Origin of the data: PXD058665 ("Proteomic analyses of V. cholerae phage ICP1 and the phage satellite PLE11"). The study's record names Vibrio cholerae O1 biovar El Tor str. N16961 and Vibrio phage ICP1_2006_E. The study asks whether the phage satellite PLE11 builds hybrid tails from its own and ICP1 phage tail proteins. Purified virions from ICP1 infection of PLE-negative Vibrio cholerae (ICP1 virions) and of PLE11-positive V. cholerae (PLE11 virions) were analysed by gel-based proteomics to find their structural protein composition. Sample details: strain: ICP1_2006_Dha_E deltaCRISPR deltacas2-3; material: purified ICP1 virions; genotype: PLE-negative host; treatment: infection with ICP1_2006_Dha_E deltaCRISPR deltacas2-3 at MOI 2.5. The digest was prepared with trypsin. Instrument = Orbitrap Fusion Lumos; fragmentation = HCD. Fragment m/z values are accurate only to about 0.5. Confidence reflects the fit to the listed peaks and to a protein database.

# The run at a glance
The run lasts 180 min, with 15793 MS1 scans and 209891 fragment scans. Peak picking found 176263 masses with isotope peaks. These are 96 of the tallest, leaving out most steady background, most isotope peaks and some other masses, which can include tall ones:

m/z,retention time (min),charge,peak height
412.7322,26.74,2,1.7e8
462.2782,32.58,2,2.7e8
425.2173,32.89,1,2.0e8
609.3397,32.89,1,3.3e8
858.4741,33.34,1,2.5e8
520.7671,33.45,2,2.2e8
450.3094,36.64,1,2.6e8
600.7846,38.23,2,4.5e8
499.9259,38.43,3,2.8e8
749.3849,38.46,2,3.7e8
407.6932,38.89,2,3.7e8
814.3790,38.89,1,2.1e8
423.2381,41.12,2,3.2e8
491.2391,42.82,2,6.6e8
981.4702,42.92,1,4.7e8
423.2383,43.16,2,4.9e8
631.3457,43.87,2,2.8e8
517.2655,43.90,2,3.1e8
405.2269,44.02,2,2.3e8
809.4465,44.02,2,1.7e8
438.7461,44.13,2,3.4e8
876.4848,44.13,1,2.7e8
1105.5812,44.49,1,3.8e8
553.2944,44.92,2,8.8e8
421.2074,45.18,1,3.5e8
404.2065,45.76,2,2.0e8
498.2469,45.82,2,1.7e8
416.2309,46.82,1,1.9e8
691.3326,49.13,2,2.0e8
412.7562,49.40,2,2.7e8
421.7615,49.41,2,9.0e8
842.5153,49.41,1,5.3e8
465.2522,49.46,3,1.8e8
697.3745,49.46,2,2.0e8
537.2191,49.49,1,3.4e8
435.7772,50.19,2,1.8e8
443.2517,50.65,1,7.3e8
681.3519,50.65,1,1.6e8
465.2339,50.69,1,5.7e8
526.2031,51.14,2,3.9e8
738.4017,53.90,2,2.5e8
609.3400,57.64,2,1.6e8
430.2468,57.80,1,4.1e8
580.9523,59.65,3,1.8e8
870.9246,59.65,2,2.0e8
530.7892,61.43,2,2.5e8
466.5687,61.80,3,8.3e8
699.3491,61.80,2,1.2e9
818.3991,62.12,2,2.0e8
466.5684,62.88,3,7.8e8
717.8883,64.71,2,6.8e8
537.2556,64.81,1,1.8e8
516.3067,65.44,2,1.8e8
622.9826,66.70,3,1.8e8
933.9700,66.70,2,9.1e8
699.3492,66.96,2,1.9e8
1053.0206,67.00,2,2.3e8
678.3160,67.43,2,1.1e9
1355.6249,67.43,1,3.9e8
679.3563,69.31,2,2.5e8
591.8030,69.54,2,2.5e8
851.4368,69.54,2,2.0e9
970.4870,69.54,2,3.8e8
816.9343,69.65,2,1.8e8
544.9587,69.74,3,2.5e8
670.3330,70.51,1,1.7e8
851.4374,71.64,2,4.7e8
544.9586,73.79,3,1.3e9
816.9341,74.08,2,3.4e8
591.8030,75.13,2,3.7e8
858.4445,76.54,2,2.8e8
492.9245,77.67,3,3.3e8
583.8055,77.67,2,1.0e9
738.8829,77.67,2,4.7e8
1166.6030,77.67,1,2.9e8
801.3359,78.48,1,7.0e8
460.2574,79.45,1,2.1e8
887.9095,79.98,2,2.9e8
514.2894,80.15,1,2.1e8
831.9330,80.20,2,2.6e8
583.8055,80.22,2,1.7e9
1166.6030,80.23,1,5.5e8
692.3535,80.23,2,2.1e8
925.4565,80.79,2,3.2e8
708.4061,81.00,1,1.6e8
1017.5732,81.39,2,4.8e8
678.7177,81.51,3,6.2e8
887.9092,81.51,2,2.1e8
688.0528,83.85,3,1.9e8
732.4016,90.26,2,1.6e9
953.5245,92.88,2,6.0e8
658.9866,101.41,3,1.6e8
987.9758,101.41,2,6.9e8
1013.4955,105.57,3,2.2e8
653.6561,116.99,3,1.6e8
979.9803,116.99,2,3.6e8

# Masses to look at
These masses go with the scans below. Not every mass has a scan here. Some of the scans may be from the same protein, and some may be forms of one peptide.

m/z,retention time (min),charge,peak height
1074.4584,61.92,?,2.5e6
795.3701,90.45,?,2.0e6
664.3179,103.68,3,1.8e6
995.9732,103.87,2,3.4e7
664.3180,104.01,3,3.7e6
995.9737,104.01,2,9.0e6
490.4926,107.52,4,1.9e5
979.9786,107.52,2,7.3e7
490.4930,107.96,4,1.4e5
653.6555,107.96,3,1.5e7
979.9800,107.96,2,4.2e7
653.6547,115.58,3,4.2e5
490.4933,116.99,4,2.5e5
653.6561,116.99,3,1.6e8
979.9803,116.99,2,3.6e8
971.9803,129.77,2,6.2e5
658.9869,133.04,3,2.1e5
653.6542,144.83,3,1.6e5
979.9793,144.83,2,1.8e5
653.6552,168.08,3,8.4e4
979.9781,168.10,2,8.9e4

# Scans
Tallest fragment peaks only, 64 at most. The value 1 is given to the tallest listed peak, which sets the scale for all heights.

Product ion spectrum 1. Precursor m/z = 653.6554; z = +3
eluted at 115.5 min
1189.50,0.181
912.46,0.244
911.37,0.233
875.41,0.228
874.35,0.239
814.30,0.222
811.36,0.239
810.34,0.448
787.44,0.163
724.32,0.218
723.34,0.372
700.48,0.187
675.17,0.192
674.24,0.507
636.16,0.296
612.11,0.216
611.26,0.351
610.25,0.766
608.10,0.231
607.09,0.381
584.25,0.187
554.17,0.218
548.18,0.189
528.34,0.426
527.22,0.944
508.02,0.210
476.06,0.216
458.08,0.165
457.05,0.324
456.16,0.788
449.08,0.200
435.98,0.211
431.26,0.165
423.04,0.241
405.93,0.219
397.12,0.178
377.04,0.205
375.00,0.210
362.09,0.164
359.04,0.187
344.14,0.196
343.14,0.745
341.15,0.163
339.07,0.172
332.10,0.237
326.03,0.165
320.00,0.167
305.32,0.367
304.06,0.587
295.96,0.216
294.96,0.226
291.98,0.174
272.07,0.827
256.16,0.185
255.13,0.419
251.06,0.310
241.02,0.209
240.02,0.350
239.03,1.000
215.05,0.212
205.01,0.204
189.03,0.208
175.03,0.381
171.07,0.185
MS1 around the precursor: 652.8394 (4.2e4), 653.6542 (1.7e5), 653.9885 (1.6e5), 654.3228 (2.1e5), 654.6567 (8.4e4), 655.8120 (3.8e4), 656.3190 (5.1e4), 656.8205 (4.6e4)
What each peak is:
  175.03 y1
  272.07 y2
  343.14 y3
  456.16 y4
  527.22 y5
  674.24 y6
  787.44 y7
  874.35 y8
  189.03 b2
  304.06 b3
  508.02 b5
  607.09 b6
  423.04 a4
  457.05 y4+i
  528.34 y5+i
  675.17 y6+i
First choice: MGDFGVVDYTSLM[Oxidation]ALAPR (prob. 0.99)

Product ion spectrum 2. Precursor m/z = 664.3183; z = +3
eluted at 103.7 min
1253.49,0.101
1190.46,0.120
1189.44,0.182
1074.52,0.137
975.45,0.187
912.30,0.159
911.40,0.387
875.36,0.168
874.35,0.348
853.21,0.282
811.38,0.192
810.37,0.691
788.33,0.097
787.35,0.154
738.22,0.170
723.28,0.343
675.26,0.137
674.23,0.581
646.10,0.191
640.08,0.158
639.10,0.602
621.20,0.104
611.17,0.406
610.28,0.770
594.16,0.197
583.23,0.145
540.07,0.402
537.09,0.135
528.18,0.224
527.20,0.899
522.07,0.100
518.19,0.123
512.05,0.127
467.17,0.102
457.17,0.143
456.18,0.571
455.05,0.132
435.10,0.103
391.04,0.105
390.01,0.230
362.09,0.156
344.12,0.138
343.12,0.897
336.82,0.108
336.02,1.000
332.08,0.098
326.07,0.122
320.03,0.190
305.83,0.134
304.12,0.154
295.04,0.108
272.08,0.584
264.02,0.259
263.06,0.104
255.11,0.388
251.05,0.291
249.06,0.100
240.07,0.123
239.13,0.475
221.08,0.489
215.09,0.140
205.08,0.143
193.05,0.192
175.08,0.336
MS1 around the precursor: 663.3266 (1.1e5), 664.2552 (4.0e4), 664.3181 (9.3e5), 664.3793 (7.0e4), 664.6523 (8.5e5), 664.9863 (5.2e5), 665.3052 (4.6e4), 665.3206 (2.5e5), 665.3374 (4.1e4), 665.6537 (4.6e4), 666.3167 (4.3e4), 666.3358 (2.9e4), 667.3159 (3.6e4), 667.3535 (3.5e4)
Against scan 1, the neutral mass is about 31.99 Da heavier. Shared peaks include scan 1's y1, y2, y3, y4, y5, y6, y7 and y8. Moved by the same mass: scan 1's b2 to 221.08, b3 to 336.02, b5 to 540.07, b6 to 639.10.
What each peak is:
  175.08 y1
  272.08 y2
  343.12 y3
  456.18 y4
  527.20 y5
  264.02 y5(2+)
  674.23 y6
  787.35 y7
  874.35 y8
  975.45 y9
  1253.49 y11
  221.08 b2
  336.02 b3
  540.07 b5
  639.10 b6
  738.22 b7
  853.21 b8
  326.07 y3-NH3
  522.07 b5-H2O
  621.20 b6-H2O
  193.05 a2
  455.05 a4
  512.05 a5
  457.17 y4+i
  528.18 y5+i
  640.08 b6+i
  675.26 y6+i
  788.33 y7+i
  875.36 y8+i
First choice: M[Dioxidation]GDFGVVDYTSLM[Oxidation]ALAPR (prob. 0.90)

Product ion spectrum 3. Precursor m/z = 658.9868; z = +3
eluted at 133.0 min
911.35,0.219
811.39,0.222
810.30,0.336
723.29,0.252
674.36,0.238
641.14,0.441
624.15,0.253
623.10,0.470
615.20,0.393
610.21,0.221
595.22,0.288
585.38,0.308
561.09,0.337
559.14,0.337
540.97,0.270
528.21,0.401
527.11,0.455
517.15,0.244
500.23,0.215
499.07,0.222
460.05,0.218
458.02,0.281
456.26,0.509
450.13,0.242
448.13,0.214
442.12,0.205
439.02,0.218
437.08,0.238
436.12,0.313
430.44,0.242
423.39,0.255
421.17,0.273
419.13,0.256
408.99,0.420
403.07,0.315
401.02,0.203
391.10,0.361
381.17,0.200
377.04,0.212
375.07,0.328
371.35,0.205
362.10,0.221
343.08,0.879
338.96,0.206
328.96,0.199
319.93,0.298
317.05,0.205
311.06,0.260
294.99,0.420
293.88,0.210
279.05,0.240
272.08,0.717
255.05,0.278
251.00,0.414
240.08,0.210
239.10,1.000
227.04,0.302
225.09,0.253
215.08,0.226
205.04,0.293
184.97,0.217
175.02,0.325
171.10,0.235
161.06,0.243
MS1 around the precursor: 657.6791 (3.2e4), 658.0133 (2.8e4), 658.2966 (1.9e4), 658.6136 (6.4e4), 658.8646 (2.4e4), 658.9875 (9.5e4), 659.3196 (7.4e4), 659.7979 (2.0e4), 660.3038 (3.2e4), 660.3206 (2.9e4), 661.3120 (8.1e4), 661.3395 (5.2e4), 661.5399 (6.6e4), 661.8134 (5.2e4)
Against scan 1, the neutral mass is about 15.99 Da heavier. Recurring here: scan 1's y1, y2, y3, y4, y5 and y6. Moved by the same mass: that scan's b2 to 205.04, b3 to 319.93, b6 to 623.10.
What each peak is:
  175.02 y1
  272.08 y2
  343.08 y3
  456.26 y4
  527.11 y5
  674.36 y6
  205.04 b2
  319.93 b3
  623.10 b6
  624.15 b6+i
First choice: M[Oxidation]GDFGVVDYTSLM[Oxidation]ALAPR (prob. 0.99)

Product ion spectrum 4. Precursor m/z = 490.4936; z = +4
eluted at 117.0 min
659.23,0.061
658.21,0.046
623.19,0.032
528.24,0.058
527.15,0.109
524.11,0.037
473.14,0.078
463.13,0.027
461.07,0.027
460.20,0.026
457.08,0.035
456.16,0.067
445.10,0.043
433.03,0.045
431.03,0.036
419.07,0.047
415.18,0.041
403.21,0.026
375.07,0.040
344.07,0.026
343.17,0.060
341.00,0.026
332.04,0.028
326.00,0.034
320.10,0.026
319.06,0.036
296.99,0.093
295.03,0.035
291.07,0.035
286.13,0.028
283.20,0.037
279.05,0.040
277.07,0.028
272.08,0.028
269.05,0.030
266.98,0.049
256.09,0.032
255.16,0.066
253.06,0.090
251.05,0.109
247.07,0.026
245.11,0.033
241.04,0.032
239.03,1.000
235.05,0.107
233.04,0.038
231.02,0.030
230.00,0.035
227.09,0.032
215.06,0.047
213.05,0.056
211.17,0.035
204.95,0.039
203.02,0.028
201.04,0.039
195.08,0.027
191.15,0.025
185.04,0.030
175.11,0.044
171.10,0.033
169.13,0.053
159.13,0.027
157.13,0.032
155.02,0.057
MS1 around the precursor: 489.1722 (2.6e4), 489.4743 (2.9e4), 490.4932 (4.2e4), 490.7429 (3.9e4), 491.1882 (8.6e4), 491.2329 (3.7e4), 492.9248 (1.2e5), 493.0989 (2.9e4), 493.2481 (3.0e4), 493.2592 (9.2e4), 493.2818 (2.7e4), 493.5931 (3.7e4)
Same neutral mass as scan 1, in a different charge state. A modification may sit on another residue here, which would move the fragments between the two sites. The peaks in common include that scan's y2, y3, y4 and y5.
What each peak is:
  272.08 y2
  343.17 y3
  456.16 y4
  527.15 y5
  658.21 y6
  204.95 b2
  524.11 b5
  623.19 b6
First choice: M[Oxidation]GDFGVVDYTSLMALAPR (prob. 0.90)

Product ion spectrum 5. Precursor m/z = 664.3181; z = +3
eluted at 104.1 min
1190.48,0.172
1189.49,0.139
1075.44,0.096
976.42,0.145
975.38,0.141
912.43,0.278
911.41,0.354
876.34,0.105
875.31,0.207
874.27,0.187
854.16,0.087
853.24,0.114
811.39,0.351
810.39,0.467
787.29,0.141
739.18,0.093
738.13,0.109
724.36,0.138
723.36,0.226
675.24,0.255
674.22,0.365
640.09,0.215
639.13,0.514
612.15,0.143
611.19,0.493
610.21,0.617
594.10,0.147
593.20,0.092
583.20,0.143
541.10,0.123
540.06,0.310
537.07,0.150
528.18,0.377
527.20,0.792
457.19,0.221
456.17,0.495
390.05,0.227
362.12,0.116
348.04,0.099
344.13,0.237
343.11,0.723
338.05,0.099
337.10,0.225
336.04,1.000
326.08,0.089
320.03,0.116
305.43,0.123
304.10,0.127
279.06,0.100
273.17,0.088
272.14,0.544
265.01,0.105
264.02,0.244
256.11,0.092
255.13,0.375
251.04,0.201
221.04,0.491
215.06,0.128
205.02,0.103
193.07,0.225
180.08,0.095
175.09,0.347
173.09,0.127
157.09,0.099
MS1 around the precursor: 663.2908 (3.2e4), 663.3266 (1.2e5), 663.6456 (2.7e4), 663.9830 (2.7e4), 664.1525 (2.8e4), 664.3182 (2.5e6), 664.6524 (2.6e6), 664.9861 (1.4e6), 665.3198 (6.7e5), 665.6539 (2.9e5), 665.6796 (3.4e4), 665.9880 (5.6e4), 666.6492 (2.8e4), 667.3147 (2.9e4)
The same precursor as scan 2 and at about the same time. Shared peaks include that scan's y2, y3, y4, y5, y6, y7, y8 and y9.
What each peak is:
  175.09 y1
  272.14 y2
  343.11 y3
  456.17 y4
  527.20 y5
  674.22 y6
  787.29 y7
  874.27 y8
  975.38 y9
  221.04 b2
  336.04 b3
  540.06 b5
  639.13 b6
  738.13 b7
  853.24 b8
  326.08 y3-NH3
  528.18 y5+i
  541.10 b5+i
  640.09 b6+i
First choice: M[Dioxidation]GDFGVVDYTSLM[Oxidation]ALAPR (prob. 0.85)

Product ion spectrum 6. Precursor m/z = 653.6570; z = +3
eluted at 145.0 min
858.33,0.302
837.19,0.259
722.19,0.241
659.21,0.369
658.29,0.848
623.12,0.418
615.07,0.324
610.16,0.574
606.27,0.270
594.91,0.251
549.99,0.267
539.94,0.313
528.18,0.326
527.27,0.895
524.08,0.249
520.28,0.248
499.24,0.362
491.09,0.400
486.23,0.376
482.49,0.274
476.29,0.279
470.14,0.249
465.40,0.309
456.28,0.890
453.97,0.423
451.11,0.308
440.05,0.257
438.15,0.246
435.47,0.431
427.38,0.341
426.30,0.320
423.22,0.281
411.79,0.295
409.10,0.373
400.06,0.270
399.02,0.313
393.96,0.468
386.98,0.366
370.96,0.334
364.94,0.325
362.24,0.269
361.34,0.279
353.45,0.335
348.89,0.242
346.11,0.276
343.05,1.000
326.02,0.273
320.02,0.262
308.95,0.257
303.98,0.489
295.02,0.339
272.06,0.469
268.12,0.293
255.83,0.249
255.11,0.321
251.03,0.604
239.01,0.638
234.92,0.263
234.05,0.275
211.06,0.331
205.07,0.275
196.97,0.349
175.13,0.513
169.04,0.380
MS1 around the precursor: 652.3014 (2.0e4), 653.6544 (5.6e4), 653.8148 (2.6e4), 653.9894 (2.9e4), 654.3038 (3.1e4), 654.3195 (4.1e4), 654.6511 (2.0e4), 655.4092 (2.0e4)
Same neutral mass as scan 4, in a different charge state, but 28 min later. The peaks in common include that scan's b2, b5, b6, y2, y3, y4, y5 and y6.
What each peak is:
  175.13 y1
  272.06 y2
  343.05 y3
  456.28 y4
  527.27 y5
  658.29 y6
  858.33 y8
  205.07 b2
  320.02 b3
  524.08 b5
  623.12 b6
  722.19 b7
  837.19 b8
  594.91 b11(2+)
  326.02 y3-NH3
  438.15 y4-H2O
  528.18 y5+i
  659.21 y6+i
First choice: M[Oxidation]GDFGVVDYTSLMALAPR (prob. 0.99)

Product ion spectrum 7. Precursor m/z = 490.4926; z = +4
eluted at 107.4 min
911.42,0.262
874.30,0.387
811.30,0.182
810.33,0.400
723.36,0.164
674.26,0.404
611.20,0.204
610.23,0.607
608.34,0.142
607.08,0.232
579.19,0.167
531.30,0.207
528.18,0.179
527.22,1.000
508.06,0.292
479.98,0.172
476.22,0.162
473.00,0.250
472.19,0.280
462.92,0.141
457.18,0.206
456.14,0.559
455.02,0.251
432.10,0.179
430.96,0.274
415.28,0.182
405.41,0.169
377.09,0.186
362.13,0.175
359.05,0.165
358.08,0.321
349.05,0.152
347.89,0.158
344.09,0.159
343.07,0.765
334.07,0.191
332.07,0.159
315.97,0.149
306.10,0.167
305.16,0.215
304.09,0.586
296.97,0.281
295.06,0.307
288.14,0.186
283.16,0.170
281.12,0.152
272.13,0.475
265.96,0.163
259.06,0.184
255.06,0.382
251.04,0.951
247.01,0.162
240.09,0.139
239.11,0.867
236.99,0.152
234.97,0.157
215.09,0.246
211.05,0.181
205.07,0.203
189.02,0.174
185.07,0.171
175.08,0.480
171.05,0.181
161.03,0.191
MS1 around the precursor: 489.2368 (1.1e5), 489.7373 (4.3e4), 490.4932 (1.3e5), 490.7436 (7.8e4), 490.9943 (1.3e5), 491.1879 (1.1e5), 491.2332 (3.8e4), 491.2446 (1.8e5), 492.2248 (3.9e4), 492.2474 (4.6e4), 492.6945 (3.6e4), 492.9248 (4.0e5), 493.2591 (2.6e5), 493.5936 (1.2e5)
Same neutral mass as scan 1, in a different charge state, but 8 min earlier. Shared peaks include that scan's b6, y1, y2, y3, y4, y5, y6 and y8.
What each peak is:
  175.08 y1
  272.13 y2
  343.07 y3
  456.14 y4
  527.22 y5
  674.26 y6
  874.30 y8
  189.02 b2
  304.09 b3
  508.06 b5
  607.08 b6
  171.05 b2-H2O
  161.03 a2
  457.18 y4+i
  528.18 y5+i
First choice: MGDFGVVDYTSLM[Oxidation]ALAPR (prob. 0.98)

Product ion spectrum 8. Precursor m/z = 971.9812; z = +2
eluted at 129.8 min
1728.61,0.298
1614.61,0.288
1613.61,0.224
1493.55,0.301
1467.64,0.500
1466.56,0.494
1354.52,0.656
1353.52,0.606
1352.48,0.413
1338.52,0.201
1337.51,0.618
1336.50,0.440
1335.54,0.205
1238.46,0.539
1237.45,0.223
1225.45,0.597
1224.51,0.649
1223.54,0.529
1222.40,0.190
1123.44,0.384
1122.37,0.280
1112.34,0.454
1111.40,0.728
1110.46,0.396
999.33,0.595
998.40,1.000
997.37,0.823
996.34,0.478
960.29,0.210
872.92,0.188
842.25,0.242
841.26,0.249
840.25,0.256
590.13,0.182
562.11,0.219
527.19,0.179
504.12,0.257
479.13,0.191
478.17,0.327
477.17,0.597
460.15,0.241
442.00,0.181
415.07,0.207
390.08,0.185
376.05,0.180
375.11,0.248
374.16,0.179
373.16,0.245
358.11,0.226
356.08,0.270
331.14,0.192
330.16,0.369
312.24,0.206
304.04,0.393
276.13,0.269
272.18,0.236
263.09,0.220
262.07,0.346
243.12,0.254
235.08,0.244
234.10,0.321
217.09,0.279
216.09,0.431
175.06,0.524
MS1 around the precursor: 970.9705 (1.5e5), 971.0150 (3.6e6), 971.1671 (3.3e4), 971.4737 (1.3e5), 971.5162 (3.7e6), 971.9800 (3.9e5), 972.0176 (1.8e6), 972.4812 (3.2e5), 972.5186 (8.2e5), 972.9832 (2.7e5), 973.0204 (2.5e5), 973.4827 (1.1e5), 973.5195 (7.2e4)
Relative to scan 7, this peptide measures about 15.99 Da lighter. Shared peaks include that scan's b3, y1, y2 and y5.
What each peak is:
  175.06 y1
  272.18 y2
  527.19 y5
  1122.37 y10
  562.11 y10(2+)
  1237.45 y11
  1336.50 y12
  304.04 b3
  276.13 a3
First choice: MGDFGVVDYTSLMALAPR (prob. 0.90)

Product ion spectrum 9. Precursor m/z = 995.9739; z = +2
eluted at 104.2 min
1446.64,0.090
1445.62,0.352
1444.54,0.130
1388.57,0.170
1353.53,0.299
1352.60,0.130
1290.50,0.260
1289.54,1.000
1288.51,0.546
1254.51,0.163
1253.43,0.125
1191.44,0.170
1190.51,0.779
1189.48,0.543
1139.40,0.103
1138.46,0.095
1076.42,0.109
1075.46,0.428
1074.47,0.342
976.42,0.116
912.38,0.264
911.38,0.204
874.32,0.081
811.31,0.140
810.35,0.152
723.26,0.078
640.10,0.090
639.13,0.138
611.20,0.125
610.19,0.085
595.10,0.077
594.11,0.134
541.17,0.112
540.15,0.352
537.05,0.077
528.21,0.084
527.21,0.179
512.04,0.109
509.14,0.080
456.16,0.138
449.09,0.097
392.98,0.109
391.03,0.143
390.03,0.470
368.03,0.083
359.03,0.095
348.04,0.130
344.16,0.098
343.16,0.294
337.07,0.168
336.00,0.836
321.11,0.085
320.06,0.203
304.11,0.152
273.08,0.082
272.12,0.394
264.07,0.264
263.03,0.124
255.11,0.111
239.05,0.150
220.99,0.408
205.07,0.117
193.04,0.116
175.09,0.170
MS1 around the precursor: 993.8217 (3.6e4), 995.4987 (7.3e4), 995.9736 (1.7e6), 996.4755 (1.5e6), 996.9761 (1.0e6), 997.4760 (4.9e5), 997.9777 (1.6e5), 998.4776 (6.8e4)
Same neutral mass as scan 2, at another charge and at about the same time. Recurring here: scan 2's b6, y1, y2, y3, y4, y5, y8 and y11.
What each peak is:
  175.09 y1
  272.12 y2
  343.16 y3
  456.16 y4
  527.21 y5
  874.32 y8
  1138.46 y10
  1253.43 y11
  1352.60 y12
  220.99 b2
  336.00 b3
  540.15 b5
  639.13 b6
  255.11 y2-NH3
  193.04 a2
  512.04 a5
  611.20 a6
  1289.54 a12
  528.21 y5+i
  541.17 b5+i
First choice: M[Dioxidation]GDFGVVDYTSLM[Oxidation]ALAPR (prob. 0.85)

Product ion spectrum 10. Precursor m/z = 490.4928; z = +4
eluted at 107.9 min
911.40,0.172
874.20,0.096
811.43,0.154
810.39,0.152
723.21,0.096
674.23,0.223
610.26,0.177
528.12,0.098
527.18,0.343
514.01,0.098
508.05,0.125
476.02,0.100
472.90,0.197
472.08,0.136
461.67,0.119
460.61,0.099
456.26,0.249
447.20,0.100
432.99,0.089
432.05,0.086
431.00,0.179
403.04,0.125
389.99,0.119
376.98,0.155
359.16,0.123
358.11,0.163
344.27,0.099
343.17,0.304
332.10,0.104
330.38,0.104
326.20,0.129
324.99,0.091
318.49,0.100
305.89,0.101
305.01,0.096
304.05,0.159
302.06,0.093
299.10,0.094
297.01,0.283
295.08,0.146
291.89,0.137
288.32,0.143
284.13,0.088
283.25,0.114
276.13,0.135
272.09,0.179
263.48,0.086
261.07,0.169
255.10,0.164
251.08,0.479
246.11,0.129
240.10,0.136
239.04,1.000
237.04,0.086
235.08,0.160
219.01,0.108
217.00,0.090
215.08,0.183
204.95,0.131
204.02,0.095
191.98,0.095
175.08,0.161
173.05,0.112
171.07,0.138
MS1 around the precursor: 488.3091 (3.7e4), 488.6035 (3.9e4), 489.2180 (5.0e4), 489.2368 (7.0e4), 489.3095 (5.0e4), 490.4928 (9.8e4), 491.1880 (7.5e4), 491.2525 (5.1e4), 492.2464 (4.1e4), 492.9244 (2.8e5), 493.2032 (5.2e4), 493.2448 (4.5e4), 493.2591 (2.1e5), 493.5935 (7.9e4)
The same precursor as scan 7 and at about the same time. Shared peaks include that scan's b3, b5, y1, y2, y3, y4, y5 and y6.
What each peak is:
  175.08 y1
  272.09 y2
  343.17 y3
  456.26 y4
  527.18 y5
  674.23 y6
  304.05 b3
  508.05 b5
  528.12 y5+i
First choice: MGDFGVVDYTSLM[Oxidation]ALAPR (prob. 0.90); alternatively M[Oxidation]GDFGVVDYTSLMALAPR (prob. 0.05)
Too few site-determining ions to place the modification firmly.

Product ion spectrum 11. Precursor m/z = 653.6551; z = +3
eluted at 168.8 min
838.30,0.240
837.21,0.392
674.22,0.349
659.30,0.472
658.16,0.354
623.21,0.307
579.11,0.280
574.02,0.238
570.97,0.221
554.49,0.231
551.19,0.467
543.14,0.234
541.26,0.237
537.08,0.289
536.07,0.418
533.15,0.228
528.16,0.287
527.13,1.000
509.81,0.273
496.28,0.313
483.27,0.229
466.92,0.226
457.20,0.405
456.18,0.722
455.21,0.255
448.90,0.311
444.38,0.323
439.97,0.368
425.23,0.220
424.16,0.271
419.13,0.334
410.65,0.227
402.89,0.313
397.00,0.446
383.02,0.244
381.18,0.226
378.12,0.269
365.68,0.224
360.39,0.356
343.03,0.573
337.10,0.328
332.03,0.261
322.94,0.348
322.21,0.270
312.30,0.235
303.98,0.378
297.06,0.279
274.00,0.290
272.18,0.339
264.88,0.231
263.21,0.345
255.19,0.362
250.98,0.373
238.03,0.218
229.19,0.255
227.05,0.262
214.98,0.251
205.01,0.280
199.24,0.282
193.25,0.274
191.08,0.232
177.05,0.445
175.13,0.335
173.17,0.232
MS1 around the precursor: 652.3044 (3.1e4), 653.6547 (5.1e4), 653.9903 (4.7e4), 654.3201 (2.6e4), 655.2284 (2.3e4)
The same precursor as scan 1, but 53 min later. A modification may sit on another residue here, which would move the fragments between the two sites. The peaks in common include that scan's y1, y2, y3, y4 and y5.
What each peak is:
  175.13 y1
  272.18 y2
  343.03 y3
  456.18 y4
  527.13 y5
  658.16 y6
  205.01 b2
  466.92 b4
  623.21 b6
  837.21 b8
  551.19 b10(2+)
  177.05 a2
  528.16 y5+i
  838.30 b8+i
First choice: M[Oxidation]GDFGVVDYTSLMALAPR (prob. 0.95)

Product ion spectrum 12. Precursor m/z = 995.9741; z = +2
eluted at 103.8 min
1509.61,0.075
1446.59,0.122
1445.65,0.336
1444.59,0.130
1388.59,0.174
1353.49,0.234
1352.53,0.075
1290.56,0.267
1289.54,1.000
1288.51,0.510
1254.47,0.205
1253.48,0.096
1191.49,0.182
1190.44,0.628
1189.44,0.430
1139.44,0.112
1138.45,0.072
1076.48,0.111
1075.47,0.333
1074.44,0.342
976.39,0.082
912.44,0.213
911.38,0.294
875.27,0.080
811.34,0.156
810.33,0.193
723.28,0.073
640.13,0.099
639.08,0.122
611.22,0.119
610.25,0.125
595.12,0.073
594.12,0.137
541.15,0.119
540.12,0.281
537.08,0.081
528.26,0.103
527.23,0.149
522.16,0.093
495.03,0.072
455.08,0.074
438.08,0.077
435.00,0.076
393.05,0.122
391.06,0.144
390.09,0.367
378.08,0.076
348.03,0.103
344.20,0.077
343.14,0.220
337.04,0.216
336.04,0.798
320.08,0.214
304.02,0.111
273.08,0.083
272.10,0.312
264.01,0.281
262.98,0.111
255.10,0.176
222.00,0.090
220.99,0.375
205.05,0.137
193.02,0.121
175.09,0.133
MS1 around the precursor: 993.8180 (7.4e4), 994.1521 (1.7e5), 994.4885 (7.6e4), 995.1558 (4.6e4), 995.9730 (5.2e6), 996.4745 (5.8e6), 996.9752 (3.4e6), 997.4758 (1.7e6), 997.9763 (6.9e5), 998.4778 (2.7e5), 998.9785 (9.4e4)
Same precursor as scan 9 and at about the same time. The peaks in common include that scan's b6, y1, y2, y3, y5, y10, y11 and y12.
What each peak is:
  175.09 y1
  272.10 y2
  343.14 y3
  527.23 y5
  1138.45 y10
  1253.48 y11
  1352.53 y12
  220.99 b2
  336.04 b3
  540.12 b5
  639.08 b6
  255.10 y2-NH3
  438.08 y4-H2O
  522.16 b5-H2O
  193.02 a2
  455.08 a4
  1289.54 a12
  541.15 b5+i
First choice: M[Dioxidation]GDFGVVDYTSLM[Oxidation]ALAPR (prob. 0.90)

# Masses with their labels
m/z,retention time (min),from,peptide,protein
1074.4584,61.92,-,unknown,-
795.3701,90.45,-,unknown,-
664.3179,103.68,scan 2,M[Dioxidation]GDFGVVDYTSLM[Oxidation]ALAPR,ORF122
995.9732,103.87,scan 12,M[Dioxidation]GDFGVVDYTSLM[Oxidation]ALAPR,ORF122
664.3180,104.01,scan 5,M[Dioxidation]GDFGVVDYTSLM[Oxidation]ALAPR,ORF122
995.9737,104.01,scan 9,M[Dioxidation]GDFGVVDYTSLM[Oxidation]ALAPR,ORF122
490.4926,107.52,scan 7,MGDFGVVDYTSLM[Oxidation]ALAPR,ORF122
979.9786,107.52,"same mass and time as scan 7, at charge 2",MGDFGVVDYTSLM[Oxidation]ALAPR,ORF122
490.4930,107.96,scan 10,MGDFGVVDYTSLM[Oxidation]ALAPR (site uncertain),ORF122
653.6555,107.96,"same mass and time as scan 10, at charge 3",MGDFGVVDYTSLM[Oxidation]ALAPR (site uncertain),ORF122
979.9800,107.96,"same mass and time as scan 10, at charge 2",MGDFGVVDYTSLM[Oxidation]ALAPR (site uncertain),ORF122
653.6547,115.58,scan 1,MGDFGVVDYTSLM[Oxidation]ALAPR,ORF122
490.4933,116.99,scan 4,M[Oxidation]GDFGVVDYTSLMALAPR,ORF122
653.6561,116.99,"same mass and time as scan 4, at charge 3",M[Oxidation]GDFGVVDYTSLMALAPR,ORF122
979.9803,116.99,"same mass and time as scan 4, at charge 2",M[Oxidation]GDFGVVDYTSLMALAPR,ORF122
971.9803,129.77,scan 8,MGDFGVVDYTSLMALAPR,ORF122
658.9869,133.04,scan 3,M[Oxidation]GDFGVVDYTSLM[Oxidation]ALAPR,ORF122
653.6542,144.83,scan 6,M[Oxidation]GDFGVVDYTSLMALAPR,ORF122
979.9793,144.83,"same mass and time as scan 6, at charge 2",M[Oxidation]GDFGVVDYTSLMALAPR,ORF122
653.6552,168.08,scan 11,M[Oxidation]GDFGVVDYTSLMALAPR,ORF122
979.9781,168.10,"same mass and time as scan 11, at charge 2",M[Oxidation]GDFGVVDYTSLMALAPR,ORF122